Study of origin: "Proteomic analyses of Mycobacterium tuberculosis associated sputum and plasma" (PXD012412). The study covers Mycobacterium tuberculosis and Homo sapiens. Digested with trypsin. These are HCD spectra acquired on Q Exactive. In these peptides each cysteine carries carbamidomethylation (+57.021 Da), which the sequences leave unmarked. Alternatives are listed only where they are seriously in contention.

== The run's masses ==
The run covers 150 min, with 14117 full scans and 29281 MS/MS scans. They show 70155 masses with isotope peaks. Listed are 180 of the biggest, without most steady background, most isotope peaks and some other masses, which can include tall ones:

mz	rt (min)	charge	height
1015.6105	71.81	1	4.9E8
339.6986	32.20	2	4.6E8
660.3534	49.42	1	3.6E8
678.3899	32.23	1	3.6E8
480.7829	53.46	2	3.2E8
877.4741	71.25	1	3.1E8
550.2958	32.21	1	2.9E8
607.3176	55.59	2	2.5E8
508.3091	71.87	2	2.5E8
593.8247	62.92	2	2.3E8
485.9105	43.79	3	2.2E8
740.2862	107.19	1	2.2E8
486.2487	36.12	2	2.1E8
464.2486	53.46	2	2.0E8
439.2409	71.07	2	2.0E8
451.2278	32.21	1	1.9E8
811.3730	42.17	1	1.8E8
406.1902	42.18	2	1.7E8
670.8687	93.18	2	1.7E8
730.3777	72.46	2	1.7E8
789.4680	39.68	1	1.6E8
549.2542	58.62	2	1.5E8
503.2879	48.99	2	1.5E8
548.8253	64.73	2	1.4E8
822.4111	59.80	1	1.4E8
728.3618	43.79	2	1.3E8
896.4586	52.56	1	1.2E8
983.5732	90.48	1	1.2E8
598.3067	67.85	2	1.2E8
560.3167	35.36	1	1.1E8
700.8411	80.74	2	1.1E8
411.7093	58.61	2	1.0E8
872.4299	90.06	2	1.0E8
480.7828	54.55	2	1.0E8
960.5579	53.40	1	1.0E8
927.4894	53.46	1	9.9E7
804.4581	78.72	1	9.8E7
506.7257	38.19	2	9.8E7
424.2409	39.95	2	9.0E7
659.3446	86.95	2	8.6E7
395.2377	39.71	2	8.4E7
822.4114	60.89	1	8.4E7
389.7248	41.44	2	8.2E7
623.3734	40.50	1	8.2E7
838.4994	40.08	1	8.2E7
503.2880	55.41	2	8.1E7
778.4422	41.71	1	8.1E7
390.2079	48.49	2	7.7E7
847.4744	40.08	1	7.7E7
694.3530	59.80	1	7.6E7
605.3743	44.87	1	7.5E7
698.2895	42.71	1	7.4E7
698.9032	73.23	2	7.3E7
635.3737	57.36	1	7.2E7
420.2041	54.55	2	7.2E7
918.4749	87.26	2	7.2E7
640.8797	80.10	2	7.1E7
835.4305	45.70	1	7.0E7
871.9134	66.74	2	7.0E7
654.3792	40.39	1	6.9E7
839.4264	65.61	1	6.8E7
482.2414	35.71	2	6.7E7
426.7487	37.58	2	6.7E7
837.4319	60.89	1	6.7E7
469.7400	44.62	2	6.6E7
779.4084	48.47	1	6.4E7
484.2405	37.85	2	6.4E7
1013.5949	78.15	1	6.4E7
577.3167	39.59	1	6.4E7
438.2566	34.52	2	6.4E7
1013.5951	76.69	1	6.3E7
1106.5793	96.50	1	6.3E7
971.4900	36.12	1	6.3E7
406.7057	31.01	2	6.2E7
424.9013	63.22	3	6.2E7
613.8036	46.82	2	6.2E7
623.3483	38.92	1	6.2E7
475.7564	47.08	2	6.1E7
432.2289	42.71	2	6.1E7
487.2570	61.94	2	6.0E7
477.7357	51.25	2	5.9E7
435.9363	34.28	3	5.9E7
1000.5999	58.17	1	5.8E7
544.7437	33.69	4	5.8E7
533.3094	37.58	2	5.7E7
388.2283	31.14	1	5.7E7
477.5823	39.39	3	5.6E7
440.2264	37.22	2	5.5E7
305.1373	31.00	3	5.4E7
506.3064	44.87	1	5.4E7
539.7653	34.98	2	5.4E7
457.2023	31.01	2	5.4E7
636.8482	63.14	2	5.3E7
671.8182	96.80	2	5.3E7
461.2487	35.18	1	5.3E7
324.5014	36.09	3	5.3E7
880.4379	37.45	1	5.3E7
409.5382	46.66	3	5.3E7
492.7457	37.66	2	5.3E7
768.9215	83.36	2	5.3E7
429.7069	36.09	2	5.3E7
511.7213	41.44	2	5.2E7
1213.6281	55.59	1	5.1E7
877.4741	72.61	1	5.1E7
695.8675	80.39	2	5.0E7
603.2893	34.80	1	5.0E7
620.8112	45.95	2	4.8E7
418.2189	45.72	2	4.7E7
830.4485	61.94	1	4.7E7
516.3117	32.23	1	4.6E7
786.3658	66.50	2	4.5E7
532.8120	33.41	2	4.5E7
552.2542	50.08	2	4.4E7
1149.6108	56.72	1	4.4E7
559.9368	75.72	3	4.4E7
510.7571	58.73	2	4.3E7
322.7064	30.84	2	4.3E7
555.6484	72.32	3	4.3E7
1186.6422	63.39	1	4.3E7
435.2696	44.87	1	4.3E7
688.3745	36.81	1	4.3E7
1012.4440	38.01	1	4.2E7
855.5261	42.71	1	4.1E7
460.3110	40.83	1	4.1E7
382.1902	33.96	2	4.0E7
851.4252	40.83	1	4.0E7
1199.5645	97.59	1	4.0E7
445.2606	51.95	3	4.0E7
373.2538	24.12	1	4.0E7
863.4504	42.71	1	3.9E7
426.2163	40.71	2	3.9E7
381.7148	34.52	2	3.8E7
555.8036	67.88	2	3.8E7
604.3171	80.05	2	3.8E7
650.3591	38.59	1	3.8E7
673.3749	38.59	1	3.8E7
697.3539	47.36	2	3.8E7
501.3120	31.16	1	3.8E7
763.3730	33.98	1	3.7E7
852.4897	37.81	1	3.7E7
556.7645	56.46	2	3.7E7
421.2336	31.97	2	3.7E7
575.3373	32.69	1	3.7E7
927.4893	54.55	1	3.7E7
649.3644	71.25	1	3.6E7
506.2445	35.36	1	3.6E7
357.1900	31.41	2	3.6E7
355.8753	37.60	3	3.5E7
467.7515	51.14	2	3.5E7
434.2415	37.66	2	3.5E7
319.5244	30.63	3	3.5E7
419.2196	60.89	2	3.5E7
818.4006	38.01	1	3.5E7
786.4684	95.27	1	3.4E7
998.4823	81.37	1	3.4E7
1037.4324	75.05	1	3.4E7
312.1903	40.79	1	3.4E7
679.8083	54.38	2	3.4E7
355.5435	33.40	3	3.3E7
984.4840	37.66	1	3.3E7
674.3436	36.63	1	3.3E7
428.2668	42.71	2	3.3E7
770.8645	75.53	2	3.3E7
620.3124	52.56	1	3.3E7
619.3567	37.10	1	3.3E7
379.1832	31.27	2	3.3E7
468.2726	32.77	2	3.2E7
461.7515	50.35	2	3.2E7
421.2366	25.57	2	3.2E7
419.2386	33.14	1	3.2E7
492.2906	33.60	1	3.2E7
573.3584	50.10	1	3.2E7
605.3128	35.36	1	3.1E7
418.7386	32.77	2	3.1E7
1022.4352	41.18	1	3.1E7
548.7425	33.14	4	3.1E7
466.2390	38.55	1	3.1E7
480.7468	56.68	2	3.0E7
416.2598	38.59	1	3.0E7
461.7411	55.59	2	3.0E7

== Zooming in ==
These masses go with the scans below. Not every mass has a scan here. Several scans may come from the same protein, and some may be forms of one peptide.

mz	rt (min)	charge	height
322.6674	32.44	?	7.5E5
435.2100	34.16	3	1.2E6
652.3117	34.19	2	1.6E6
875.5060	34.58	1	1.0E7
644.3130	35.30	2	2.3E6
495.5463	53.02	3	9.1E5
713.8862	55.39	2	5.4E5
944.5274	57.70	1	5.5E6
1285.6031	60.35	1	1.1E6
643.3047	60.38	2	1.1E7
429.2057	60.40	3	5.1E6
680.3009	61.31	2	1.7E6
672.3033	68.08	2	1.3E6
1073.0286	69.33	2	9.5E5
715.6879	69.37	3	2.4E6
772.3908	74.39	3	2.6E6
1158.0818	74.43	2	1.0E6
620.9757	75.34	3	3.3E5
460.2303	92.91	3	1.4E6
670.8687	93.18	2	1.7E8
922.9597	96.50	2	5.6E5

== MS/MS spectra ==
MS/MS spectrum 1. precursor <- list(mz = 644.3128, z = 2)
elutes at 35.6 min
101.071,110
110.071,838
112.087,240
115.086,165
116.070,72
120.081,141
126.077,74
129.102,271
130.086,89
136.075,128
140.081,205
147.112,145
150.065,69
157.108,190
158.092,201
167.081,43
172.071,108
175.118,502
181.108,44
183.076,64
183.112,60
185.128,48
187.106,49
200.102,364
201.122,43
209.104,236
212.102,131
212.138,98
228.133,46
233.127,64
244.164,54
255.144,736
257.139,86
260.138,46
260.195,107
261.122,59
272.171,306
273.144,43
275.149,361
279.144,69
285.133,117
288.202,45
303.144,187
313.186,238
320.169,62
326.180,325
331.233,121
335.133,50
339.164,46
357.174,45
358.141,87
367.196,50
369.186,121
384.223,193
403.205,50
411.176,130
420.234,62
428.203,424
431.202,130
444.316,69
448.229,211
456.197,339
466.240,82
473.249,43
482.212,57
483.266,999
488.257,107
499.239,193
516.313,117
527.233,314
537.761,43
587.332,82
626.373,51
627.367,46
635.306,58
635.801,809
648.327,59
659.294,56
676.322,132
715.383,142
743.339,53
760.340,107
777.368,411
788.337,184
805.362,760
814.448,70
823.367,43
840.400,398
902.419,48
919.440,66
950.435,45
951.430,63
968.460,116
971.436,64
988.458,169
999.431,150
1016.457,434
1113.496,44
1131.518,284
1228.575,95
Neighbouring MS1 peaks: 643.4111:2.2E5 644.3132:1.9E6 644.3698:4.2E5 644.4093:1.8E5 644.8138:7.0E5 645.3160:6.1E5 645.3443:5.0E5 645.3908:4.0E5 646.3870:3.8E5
Hits:
1. RYQPMEPNPR: 99%
Protein: Myeloperoxidase (MPO, P05164)
Ions assigned:
- y1, 175.12
- y2, 272.17
- y4, 483.27
- y7, 840.40
- y8, 968.46
- y9, 1131.52
- b2, 320.17
- b3, 448.23
- b5, 676.32
- b6, 805.36
- b7, 902.42
- b8, 1016.46
- y1-18, 157.11
- y1-17, 158.09
- y2-17, 255.14
- y3-17, 369.19
- y4-17, 466.24
- y7-17, 823.37
- y8-17, 951.43
- b2-17, 303.14
- b3-17, 431.20
- b5-17, 659.29
- b6-17, 788.34
- b8-17, 999.43
- a3, 420.23
- a5, 648.33
- a6, 777.37
- a8, 988.46
- precursor-18(2+), 635.31
- precursor-17(2+), 635.80
- PN internal, 212.10
- PME internal, 358.14
- imm Q, 101.07
- imm R-17, 112.09
- imm Y, 136.08

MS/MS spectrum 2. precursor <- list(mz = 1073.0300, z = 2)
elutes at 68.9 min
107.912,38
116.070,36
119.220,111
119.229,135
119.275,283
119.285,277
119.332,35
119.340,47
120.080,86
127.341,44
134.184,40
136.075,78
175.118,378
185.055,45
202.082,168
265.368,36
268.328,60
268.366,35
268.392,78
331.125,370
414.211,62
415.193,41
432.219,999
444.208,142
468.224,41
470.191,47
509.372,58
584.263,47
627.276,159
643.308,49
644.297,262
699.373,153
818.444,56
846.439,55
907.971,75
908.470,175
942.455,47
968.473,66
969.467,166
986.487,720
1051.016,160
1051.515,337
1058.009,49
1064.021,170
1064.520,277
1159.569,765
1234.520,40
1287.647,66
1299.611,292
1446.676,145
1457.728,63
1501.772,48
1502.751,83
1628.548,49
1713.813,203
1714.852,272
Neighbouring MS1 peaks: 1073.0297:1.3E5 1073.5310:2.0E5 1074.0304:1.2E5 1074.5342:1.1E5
Hits:
1. SNEIVRFPTDQLTPDQER: 99%
Protein: Myeloperoxidase (MPO, P05164)
Ions assigned:
- y1, 175.12
- y3, 432.22
- y5, 644.30
- y8, 986.49
- y11, 1299.61
- y12, 1446.68
- y15(2+), 907.97
- b2, 202.08
- b3, 331.13
- b4, 444.21
- b6, 699.37
- b7, 846.44
- b10, 1159.57
- b11, 1287.65
- b13, 1501.77
- b15, 1713.81
- y3-18, 414.21
- y3-17, 415.19
- y5-17, 627.28
- y8-18, 968.47
- y8-17, 969.47
- b2-17, 185.06
- a7, 818.44
- precursor-18(2+), 1064.02
- precursor-17(2+), 1064.52
- imm F, 120.08

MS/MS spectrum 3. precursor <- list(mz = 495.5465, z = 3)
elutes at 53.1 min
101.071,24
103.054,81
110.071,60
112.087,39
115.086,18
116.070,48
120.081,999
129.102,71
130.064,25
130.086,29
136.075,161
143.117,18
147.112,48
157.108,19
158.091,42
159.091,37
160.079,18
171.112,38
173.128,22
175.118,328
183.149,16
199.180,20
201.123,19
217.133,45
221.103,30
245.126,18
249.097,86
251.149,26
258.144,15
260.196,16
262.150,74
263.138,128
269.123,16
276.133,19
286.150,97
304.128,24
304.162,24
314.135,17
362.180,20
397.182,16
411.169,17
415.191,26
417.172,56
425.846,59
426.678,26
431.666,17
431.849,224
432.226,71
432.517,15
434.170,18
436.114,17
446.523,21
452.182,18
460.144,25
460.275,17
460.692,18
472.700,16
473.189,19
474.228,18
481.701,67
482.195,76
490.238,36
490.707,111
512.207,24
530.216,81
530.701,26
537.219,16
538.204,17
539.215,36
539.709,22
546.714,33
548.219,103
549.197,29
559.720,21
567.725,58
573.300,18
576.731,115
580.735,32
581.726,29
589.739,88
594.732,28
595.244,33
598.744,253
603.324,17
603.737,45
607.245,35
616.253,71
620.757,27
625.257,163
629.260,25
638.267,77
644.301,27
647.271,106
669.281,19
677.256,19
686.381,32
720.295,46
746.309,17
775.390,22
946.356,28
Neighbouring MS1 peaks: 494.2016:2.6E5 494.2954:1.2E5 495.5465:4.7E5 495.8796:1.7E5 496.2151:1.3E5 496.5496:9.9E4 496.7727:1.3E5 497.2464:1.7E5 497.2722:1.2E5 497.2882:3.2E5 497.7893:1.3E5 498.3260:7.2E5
Relative to scan 2, the neutral mass is about 660.43 Da lighter. Recurring here: that scan's y1, y3 and y5.
Hits:
1. FPTDQLTPDQER and a calcium ion in place of two protons (+37.947 Da), position not fixed by the fragments: 90%
Protein: Myeloperoxidase (MPO, P05164)
Ions assigned:
- y1, 175.12
- y2, 304.16
- y3, 432.23
- y5, 644.30
- y10(2+), 620.76
- y11(2+), 669.28
- y11(3+), 446.52
- b2, 245.13
- y1-18, 157.11
- y1-17, 158.09
- y2-18, 286.15
- y3-17, 415.19
- y4-17, 530.22
- y5-17(2+), 314.14
- a2, 217.13
- imm Q, 101.07
- imm R-17, 112.09
- imm F, 120.08

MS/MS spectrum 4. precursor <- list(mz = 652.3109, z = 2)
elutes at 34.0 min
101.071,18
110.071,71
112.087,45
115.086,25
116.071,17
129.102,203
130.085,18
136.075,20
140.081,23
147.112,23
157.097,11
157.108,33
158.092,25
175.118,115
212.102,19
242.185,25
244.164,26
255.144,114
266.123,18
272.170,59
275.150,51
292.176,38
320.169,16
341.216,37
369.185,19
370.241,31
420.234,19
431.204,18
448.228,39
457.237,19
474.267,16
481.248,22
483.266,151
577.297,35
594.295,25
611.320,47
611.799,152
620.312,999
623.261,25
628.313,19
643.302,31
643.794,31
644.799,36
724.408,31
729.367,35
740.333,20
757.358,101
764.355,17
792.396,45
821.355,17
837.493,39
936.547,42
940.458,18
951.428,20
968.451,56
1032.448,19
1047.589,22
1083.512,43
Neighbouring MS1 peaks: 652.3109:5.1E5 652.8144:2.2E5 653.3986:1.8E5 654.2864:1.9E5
Compared with scan 1, the neutral mass is about 16.00 Da heavier. Recurring here: that scan's b2, b3, y1, y2 and y4. Moved by the same mass: scan 1's b6 to 821.36, b8 to 1032.45.
Hits:
1. RYQPM[Oxidation]EPNPR: 99%
Protein: Myeloperoxidase (MPO, P05164)
Ions assigned:
- y1, 175.12
- y2, 272.17
- y4, 483.27
- b2, 320.17
- b3, 448.23
- b6, 821.36
- b8, 1032.45
- y1-18, 157.11
- y1-17, 158.09
- y2-17, 255.14
- y3-17, 369.19
- y5-18, 594.30
- y7-64, 792.40
- y9-64, 1083.51
- b3-17, 431.20
- b5-64, 628.31
- b6-64, 757.36
- b8-64, 968.45
- a2, 292.18
- a3, 420.23
- precursor-64(2+), 620.31
- precursor-18(2+), 643.30
- precursor-17(2+), 643.79
- imm Q, 101.07
- imm R-17, 112.09
- imm Y, 136.08

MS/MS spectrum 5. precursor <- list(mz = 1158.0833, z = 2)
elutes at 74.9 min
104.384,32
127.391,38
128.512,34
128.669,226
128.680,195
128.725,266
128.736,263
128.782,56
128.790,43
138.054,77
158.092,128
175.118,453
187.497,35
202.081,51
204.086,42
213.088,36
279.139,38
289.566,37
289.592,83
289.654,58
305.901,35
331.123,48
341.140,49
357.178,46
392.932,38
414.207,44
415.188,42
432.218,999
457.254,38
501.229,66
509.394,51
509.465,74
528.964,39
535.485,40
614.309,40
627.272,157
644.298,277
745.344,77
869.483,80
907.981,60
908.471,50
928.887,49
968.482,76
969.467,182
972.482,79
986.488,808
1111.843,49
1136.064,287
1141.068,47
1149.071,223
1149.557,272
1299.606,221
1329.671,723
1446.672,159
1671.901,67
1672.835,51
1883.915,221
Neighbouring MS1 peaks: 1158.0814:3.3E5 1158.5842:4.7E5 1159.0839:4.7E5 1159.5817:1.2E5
Compared with scan 2, the neutral mass is about 170.11 Da heavier. Shared peaks include that scan's y1, y3, y5, y8, y11, y12 and y15(2+). Moved by the same mass: that scan's b3 to 501.23 (b5 here), b4 to 614.31 (b6 here), b6 to 869.48 (b8 here), b10 to 1329.67 (b12 here), b13 to 1671.90 (b15 here).
Hits:
1. AVSNEIVRFPTDQLTPDQER: 99%
Protein: Myeloperoxidase (MPO, P05164)
Ions assigned:
- y1, 175.12
- y3, 432.22
- y5, 644.30
- y6, 745.34
- y8, 986.49
- y11, 1299.61
- y12, 1446.67
- y15(2+), 907.98
- y16(2+), 972.48
- b5, 501.23
- b6, 614.31
- b8, 869.48
- b12, 1329.67
- b15, 1671.90
- b17, 1883.92
- y1-17, 158.09
- y3-18, 414.21
- y3-17, 415.19
- y5-17, 627.27
- y8-18, 968.48
- y8-17, 969.47
- precursor-18(2+), 1149.07
- precursor-17(2+), 1149.56
- SN internal, 202.08
- PD internal, 213.09
- SNE internal, 331.12

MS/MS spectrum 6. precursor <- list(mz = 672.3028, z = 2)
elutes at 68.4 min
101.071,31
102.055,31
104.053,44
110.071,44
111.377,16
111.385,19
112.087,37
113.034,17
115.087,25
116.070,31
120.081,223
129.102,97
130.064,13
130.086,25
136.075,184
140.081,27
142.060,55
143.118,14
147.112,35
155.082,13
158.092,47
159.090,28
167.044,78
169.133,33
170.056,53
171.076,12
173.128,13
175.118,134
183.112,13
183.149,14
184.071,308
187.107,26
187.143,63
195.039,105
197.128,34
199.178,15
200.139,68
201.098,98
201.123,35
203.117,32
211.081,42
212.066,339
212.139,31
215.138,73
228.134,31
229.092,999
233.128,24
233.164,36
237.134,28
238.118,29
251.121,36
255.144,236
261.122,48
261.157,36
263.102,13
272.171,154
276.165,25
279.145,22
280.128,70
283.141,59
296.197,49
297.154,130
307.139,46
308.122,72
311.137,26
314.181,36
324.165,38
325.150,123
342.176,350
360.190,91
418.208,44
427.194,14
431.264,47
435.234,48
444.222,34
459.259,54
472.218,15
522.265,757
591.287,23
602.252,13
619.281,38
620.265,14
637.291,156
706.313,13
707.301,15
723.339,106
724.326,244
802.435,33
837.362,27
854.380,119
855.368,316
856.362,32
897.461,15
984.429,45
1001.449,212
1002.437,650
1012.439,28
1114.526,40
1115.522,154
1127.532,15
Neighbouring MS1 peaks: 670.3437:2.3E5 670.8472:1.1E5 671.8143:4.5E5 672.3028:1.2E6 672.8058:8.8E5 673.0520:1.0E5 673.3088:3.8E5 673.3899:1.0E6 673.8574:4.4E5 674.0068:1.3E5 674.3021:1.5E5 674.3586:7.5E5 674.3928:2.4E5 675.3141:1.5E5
Hits:
1. NNIFMSN[Deamidated]SYPR: 99%
Protein: Myeloperoxidase (MPO, P05164)
Ions assigned:
- y1, 175.12
- y2, 272.17
- y3, 435.23
- y4, 522.27
- y5, 637.29
- y6, 724.33
- y7, 855.37
- y8, 1002.44
- y9, 1115.52
- b2, 229.09
- b3, 342.18
- y1-17, 158.09
- y2-17, 255.14
- y3-17, 418.21
- y5-18, 619.28
- y5-17, 620.27
- y6-18, 706.31
- y6-17, 707.30
- y7-18, 837.36
- y8-18, 984.43
- b2-18, 211.08
- b2-17, 212.07
- b3-18, 324.17
- b3-17, 325.15
- b4-17, 472.22
- a2, 201.10
- a3, 314.18
- NI-28 internal, 200.14
- NI internal, 228.13
- YP-28 internal, 233.13
- IF-28 internal, 233.16
- YP internal, 261.12
- IF internal, 261.16
- imm M, 104.05
- imm R-17, 112.09
- imm F, 120.08
- imm Y, 136.08

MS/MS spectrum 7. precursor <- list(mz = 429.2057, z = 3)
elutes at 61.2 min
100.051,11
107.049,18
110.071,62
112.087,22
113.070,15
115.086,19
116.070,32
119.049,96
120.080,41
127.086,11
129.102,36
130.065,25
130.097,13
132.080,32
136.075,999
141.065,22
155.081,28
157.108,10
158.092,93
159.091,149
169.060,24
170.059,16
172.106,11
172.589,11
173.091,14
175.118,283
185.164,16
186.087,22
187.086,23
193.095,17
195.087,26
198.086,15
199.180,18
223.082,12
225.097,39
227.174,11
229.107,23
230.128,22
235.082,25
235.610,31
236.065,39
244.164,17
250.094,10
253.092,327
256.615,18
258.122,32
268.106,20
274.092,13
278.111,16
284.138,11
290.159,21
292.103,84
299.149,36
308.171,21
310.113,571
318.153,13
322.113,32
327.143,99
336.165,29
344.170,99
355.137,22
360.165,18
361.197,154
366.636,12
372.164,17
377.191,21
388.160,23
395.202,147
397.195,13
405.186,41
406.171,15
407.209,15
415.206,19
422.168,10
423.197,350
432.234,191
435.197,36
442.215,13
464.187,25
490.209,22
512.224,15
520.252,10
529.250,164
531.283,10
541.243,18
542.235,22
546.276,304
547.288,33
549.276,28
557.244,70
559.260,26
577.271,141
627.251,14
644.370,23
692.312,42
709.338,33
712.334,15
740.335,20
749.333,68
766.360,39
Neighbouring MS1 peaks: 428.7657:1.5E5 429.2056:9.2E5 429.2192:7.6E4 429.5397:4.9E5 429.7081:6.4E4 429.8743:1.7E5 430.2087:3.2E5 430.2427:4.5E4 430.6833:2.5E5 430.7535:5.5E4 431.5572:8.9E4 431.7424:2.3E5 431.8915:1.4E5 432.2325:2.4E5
Hits:
1. DHGLPGYNAWR: 99%
Protein: Myeloperoxidase (MPO, P05164) (or a close relative)
Ions assigned:
- y1, 175.12
- y2, 361.20
- y3, 432.23
- y4, 546.28
- y5, 709.34
- y6, 766.36
- b2, 253.09
- b3, 310.11
- b4, 423.20
- b5, 520.25
- b6, 577.27
- b7, 740.34
- y1-18, 157.11
- y1-17, 158.09
- y2-17, 344.17
- y2-17(2+), 172.59
- y3-17, 415.21
- y4-17, 529.25
- y5-17, 692.31
- y6-17, 749.33
- b2-18, 235.08
- b3-18, 292.10
- b4-18, 405.19
- b6-18, 559.26
- a2, 225.10
- a4, 395.20
- a6, 549.28
- a7, 712.33
- PG-28 internal, 127.09
- PG internal, 155.08
- NA internal, 186.09
- HG internal, 195.09
- AW-28 internal, 230.13
- AW internal, 258.12
- YN internal, 278.11
- HGL internal, 308.17
- NAW internal, 372.16
- GYNA internal, 406.17
- imm H, 110.07
- imm R-17, 112.09
- imm Y, 136.08
- imm W, 159.09

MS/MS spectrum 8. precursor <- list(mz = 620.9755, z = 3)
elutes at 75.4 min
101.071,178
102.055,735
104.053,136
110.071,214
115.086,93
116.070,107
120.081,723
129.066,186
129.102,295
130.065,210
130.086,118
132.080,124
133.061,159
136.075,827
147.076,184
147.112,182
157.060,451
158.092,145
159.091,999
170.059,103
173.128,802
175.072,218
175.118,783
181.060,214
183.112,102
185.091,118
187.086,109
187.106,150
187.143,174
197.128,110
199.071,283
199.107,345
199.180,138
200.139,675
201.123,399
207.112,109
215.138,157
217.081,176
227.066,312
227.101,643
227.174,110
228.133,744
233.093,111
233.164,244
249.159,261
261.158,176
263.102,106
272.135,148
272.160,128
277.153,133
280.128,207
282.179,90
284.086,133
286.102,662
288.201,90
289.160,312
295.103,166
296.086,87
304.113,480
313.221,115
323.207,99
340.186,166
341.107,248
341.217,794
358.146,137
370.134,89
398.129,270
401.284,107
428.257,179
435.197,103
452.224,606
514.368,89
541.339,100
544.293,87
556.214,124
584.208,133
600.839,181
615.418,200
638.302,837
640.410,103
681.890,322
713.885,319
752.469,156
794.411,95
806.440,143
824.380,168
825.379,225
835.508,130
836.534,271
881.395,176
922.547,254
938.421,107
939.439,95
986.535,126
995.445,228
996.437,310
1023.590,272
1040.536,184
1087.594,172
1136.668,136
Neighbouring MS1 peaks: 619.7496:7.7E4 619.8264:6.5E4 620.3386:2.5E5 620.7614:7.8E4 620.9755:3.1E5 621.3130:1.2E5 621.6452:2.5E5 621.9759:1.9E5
Hits:
1. SSEMPELTSM[Oxidation]HTLLLR: 99%
Protein: Myeloperoxidase (MPO, P05164)
Ions assigned:
- y1, 175.12
- y2, 288.20
- y3, 401.28
- y4, 514.37
- y5, 615.42
- y6, 752.47
- y8, 986.54
- y9, 1087.59
- y9(2+), 544.29
- y10(2+), 600.84
- y12(2+), 713.89
- b2, 175.07
- b3, 304.11
- y1-17, 158.09
- y7-64, 835.51
- y8-64, 922.55
- y9-64, 1023.59
- y10-64, 1136.67
- y12-64(2+), 681.89
- b2-18, 157.06
- b3-18, 286.10
- a2, 147.08
- imm E, 102.06
- imm M, 104.05
- imm H, 110.07
Likely interfering peptide: EDGGGWWYNR (2+), giving y2 289.16, y3 452.22, y4 638.30, y5 824.38, y6 881.40, y7 938.42, y8 995.45

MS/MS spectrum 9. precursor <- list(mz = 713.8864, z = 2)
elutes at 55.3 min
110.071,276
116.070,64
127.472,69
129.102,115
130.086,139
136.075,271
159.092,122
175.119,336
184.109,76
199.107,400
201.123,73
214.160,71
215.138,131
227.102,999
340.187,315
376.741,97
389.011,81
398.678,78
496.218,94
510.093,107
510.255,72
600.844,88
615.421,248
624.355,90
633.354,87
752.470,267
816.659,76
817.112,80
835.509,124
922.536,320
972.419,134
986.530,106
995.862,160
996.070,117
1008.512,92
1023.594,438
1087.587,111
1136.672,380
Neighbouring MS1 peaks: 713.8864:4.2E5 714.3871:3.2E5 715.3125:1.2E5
Compared with scan 8, this peptide measures about 434.15 Da lighter. Shared peaks include that scan's y1, y5, y6, y8, y9 and y10(2+).
Hits:
1. PELTSM[Oxidation]HTLLLR: 99%
Protein: Myeloperoxidase (MPO, P05164)
Ions assigned:
- y1, 175.12
- y5, 615.42
- y6, 752.47
- y6(2+), 376.74
- y8, 986.53
- y9, 1087.59
- y10(2+), 600.84
- b2, 227.10
- b3, 340.19
- y7-64, 835.51
- y9-64, 1023.59
- y10-64, 1136.67
- b5-18, 510.26
- a2, 199.11
- LT internal, 215.14
- imm H, 110.07

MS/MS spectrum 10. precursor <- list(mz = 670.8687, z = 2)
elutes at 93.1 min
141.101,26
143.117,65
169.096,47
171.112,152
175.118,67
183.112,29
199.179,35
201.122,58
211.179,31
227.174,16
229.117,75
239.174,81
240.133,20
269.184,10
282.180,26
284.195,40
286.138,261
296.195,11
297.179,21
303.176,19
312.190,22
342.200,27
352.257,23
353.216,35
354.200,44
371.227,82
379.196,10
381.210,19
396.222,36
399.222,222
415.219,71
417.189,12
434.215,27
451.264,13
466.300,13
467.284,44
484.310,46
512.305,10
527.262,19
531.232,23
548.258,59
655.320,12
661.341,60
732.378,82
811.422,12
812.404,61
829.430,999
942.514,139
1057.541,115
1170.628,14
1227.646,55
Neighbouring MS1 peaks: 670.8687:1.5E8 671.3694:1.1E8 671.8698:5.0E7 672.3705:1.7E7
Hits:
1. IGLDLPALNMQR: 99%
Protein: Myeloperoxidase (MPO, P05164)
Ions assigned:
- y1, 175.12
- y2, 303.18
- y3, 434.22
- y4, 548.26
- y5, 661.34
- y6, 732.38
- y7, 829.43
- y7(2+), 415.22
- y8, 942.51
- y9, 1057.54
- y10, 1170.63
- y11, 1227.65
- b2, 171.11
- b3, 284.20
- b4, 399.22
- b5, 512.31
- y3-17, 417.19
- y4-17, 531.23
- y7-17, 812.40
- b4-18, 381.21
- a2, 143.12
- a4, 371.23
- a5, 484.31
- PA-28 internal, 141.10
- PA internal, 169.10
- LD-28 internal, 201.12
- LD internal, 229.12
- LPA internal, 282.18
- GLD internal, 286.14
- LDL internal, 342.20
- PALN internal, 396.22
- PALNM internal, 527.26
- PALNMQ internal, 655.32

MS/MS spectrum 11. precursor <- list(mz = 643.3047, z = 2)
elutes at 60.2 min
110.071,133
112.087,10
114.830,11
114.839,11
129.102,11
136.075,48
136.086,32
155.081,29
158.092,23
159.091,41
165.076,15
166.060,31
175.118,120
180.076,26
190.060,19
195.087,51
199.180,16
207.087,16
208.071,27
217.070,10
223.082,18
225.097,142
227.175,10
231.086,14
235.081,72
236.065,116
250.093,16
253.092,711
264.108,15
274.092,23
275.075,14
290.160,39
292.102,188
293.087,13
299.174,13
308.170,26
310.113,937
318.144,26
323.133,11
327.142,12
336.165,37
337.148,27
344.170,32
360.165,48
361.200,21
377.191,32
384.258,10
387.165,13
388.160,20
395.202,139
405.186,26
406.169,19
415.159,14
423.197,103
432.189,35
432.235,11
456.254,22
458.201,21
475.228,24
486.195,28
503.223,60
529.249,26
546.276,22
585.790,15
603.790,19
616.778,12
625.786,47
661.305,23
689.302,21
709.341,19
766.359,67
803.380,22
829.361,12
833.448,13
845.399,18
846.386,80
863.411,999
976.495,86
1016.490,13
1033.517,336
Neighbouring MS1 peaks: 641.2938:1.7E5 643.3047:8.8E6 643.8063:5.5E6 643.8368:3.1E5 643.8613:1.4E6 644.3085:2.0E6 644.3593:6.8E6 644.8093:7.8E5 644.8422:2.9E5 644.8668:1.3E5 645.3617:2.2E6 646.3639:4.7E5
Same neutral mass as scan 7, at another charge. Shared peaks include scan 7's b3, b4, y1, y2, y3, y4, y5 and y6.
Hits:
1. DHGLPGYNAWR: 99%
Protein: Myeloperoxidase (MPO, P05164) (or a close relative)
Ions assigned:
- y1, 175.12
- y2, 361.20
- y3, 432.24
- y4, 546.28
- y5, 709.34
- y6, 766.36
- y7, 863.41
- y8, 976.50
- y9, 1033.52
- y10(2+), 585.79
- b2, 253.09
- b3, 310.11
- b4, 423.20
- y1-17, 158.09
- y2-17, 344.17
- y4-17, 529.25
- y7-17, 846.39
- y9-17, 1016.49
- b2-18, 235.08
- b3-18, 292.10
- b4-18, 405.19
- a2, 225.10
- a4, 395.20
- PG internal, 155.08
- HG internal, 195.09
- HGL internal, 308.17
- PGY internal, 318.14
- GYNA internal, 406.17
- PGYN internal, 432.19
- PGYNA internal, 503.22
- PGYNAW internal, 689.30
- imm H, 110.07
- imm R-17, 112.09
- imm Y, 136.08
- imm W, 159.09

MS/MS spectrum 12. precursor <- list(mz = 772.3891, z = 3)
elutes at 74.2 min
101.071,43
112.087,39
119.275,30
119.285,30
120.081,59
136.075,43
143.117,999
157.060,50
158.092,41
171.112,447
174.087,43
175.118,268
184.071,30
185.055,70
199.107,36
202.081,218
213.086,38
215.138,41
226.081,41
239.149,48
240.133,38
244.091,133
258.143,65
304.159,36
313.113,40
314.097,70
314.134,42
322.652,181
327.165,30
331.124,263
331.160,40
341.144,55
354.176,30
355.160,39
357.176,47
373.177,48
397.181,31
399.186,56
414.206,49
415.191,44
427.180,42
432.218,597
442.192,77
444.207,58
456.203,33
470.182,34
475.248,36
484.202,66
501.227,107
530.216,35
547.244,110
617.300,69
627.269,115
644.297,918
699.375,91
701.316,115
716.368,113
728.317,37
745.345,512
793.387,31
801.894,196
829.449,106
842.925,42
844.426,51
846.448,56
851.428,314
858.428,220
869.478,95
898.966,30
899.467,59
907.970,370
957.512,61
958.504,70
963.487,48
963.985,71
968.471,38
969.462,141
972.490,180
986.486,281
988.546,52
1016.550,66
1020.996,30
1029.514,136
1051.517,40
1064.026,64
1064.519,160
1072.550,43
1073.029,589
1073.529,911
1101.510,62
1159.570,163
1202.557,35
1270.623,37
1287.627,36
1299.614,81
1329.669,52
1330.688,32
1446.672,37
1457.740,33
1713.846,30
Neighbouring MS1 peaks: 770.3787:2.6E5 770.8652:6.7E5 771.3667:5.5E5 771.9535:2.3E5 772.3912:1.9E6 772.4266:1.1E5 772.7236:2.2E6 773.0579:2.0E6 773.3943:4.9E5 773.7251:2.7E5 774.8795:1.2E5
The same neutral mass as scan 5, at another charge. Recurring here: that scan's y3, y5, y6, y8, y11, y12, y15(2+) and y16(2+).
Hits:
1. AVSNEIVRFPTDQLTPDQER: 99%
Protein: Myeloperoxidase (MPO, P05164)
Ions assigned:
- y1, 175.12
- y2, 304.16
- y3, 432.22
- y4, 547.24
- y5, 644.30
- y5(2+), 322.65
- y6, 745.35
- y6(2+), 373.18
- y7, 858.43
- y8, 986.49
- y9, 1101.51
- y10, 1202.56
- y11, 1299.61
- y12, 1446.67
- y13(2+), 801.89
- y14(2+), 851.43
- y15(2+), 907.97
- y16(2+), 972.49
- y17(2+), 1029.51
- y18(2+), 1073.03
- b2, 171.11
- b3, 258.14
- b5, 501.23
- b8, 869.48
- b9, 1016.55
- b12, 1329.67
- b13, 1457.74
- y1-17, 158.09
- y3-18, 414.21
- y3-17, 415.19
- y4-17, 530.22
- y5-17, 627.27
- y6-17, 728.32
- y8-18, 968.47
- y8-17, 969.46
- y13-17(2+), 793.39
- y15-18(2+), 898.97
- y16-18(2+), 963.49
- y16-17(2+), 963.99
- y17-17(2+), 1021.00
- y18-18(2+), 1064.03
- y18-17(2+), 1064.52
- b3-18, 240.13
- b4-18, 354.18
- b4-17, 355.16
- b5-17, 484.20
- a2, 143.12
- SN-28 internal, 174.09
- SN-18 internal, 184.07
- PT internal, 199.11
- SN internal, 202.08
- PD internal, 213.09
- LT internal, 215.14
- NE-18 internal, 226.08
- NE internal, 244.09
- SNE-18 internal, 313.11
- PTD internal, 314.13
- SNE internal, 331.12
- PDQ internal, 341.14
- NEI internal, 357.18
- PTDQ internal, 442.19
- SNEI internal, 444.21
- imm Q, 101.07
- imm R-17, 112.09
- imm F, 120.08
- y15-18(2+) isotope, 899.47
- y18(2+) isotope, 1073.53

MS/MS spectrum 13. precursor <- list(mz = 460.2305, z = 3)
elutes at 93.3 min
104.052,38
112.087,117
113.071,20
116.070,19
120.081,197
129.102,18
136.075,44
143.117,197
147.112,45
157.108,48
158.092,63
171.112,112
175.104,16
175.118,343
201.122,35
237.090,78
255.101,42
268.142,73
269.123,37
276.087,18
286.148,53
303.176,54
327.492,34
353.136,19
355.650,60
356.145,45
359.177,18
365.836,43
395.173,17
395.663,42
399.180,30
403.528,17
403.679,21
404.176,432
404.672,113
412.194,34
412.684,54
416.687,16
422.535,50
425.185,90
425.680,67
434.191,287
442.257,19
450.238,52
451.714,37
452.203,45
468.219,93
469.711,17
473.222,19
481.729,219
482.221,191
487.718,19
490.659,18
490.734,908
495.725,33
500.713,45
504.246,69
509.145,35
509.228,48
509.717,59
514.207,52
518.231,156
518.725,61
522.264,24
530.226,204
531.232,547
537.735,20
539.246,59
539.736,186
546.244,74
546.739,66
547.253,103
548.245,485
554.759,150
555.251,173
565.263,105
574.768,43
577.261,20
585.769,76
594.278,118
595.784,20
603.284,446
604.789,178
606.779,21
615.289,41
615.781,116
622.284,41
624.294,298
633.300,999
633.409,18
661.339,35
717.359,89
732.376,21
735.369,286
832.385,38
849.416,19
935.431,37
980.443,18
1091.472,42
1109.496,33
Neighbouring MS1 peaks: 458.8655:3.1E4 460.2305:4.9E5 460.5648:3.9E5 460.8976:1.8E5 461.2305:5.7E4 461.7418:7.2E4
Hits: no reliable match

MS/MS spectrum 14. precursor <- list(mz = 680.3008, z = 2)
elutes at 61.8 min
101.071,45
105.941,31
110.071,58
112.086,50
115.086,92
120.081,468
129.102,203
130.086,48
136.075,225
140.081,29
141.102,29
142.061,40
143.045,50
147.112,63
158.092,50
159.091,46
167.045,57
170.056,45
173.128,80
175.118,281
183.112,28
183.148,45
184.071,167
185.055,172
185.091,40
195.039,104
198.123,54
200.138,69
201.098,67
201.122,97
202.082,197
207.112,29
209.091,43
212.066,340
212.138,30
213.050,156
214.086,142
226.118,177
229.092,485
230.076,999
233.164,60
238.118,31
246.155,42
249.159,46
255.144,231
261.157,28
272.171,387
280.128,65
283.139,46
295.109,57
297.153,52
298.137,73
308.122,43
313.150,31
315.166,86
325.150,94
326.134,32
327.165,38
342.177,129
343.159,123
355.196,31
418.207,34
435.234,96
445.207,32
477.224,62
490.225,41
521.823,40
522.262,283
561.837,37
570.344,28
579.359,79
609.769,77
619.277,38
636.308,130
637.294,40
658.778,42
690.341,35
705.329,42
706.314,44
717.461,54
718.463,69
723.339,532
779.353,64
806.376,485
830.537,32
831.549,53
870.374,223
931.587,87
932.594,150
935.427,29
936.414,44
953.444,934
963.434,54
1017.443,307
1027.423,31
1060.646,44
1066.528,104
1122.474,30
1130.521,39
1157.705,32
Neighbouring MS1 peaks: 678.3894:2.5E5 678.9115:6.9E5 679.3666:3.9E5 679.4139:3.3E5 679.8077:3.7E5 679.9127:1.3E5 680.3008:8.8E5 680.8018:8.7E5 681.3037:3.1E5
Compared with scan 6, the neutral mass is about 16.00 Da heavier. Shared peaks include scan 6's y1, y2, y3 and y4.
Hits:
1. N[Deamidated]NIFM[Oxidation]SNSYPR: 60%
2. NN[Deamidated]IFM[Oxidation]SNSYPR: 40%
The peaks do not settle the modification site.
Protein: Myeloperoxidase (MPO, P05164)
Ions assigned (top candidate):
- y1, 175.12
- y2, 272.17
- y3, 435.23
- y4, 522.26
- y5, 636.31
- y6, 723.34
- y7, 870.37
- y8, 1017.44
- y9, 1130.52
- b2, 230.08
- b3, 343.16
- b4, 490.23
- y1-17, 158.09
- y2-17, 255.14
- y3-17, 418.21
- y5-17, 619.28
- y6-18, 705.33
- y6-17, 706.31
- y7-64, 806.38
- y8-64, 953.44
- y9-64, 1066.53
- b2-18, 212.07
- b2-17, 213.05
- b3-18, 325.15
- b3-17, 326.13
- a2, 202.08
- a3, 315.17
- IF-28 internal, 233.16
- IF internal, 261.16
- FM[Oxidation] internal, 295.11
- imm R-17, 112.09
- imm F, 120.08
- imm Y, 136.08

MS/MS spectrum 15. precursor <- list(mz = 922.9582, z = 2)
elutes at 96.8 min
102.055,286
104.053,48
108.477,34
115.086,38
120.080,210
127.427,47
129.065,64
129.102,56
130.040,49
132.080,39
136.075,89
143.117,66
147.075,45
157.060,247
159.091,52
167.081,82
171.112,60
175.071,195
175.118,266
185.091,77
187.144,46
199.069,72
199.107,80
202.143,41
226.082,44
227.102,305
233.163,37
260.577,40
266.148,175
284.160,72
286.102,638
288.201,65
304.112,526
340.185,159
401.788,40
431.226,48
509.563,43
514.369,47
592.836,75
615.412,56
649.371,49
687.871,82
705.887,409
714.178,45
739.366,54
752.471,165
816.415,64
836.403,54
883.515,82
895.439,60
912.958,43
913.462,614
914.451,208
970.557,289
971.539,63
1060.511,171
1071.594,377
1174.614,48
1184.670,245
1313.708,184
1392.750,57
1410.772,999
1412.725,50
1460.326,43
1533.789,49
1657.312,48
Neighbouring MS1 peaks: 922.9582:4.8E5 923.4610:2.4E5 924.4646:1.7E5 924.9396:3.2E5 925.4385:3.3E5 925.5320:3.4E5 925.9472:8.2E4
Relative to scan 8, the neutral mass is about 16.00 Da lighter. Shared peaks include that scan's b2, b3, y1, y2, y4, y5 and y6. Shifted by that mass, divided by the ion's charge: scan 8's y9 to 1071.59, y10(2+) to 592.84, y12(2+) to 705.89.
Hits:
1. SSEMPELTSMHTLLLR: 99%
Protein: Myeloperoxidase (MPO, P05164)
Ions assigned:
- y1, 175.12
- y2, 288.20
- y4, 514.37
- y5, 615.41
- y6, 752.47
- y7, 883.52
- y8, 970.56
- y9, 1071.59
- y10, 1184.67
- y10(2+), 592.84
- y11, 1313.71
- y12, 1410.77
- y12(2+), 705.89
- b2, 175.07
- b3, 304.11
- y12-18, 1392.75
- b2-18, 157.06
- b3-18, 286.10
- a2, 147.08
- precursor-17(2+), 914.45
- PE-28 internal, 199.11
- PE internal, 227.10
- PEL internal, 340.19
- imm E, 102.06
- imm M, 104.05

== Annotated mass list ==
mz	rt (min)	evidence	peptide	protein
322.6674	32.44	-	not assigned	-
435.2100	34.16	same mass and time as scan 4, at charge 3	RYQPM[Oxidation]EPNPR	MPO
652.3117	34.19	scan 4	RYQPM[Oxidation]EPNPR	MPO
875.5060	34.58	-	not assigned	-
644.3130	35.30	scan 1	RYQPMEPNPR	MPO
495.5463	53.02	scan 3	FPTDQLTPDQER with a calcium ion in place of two protons (+37.947 Da); the site is not settled	MPO
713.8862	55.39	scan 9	PELTSM[Oxidation]HTLLLR	MPO
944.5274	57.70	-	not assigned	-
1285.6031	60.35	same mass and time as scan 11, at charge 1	DHGLPGYNAWR	MPO (or a close relative)
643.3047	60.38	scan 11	DHGLPGYNAWR	MPO (or a close relative)
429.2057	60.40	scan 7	DHGLPGYNAWR	MPO (or a close relative)
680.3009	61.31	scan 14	N[Deamidated]NIFM[Oxidation]SNSYPR (site uncertain)	MPO
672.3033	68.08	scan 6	NNIFMSN[Deamidated]SYPR	MPO
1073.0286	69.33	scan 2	SNEIVRFPTDQLTPDQER	MPO
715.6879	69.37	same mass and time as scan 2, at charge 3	SNEIVRFPTDQLTPDQER	MPO
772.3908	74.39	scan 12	AVSNEIVRFPTDQLTPDQER	MPO
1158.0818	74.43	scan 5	AVSNEIVRFPTDQLTPDQER	MPO
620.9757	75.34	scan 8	SSEMPELTSM[Oxidation]HTLLLR	MPO
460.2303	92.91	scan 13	not assigned	-
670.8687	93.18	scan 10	IGLDLPALNMQR	MPO
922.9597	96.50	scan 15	SSEMPELTSMHTLLLR	MPO

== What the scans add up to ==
- Scans 1, 2, 3, 4, 5, 6, 7, 8, 9, 10, 11, 12, 14 and 15: 9 peptides of Myeloperoxidase (MPO, P05164). These scans cover residues 229-248, 406-421, 515-524, 579-590, 593-603 and 715-725 of its 745 residues. 1 of the peptides could also come from a close relative.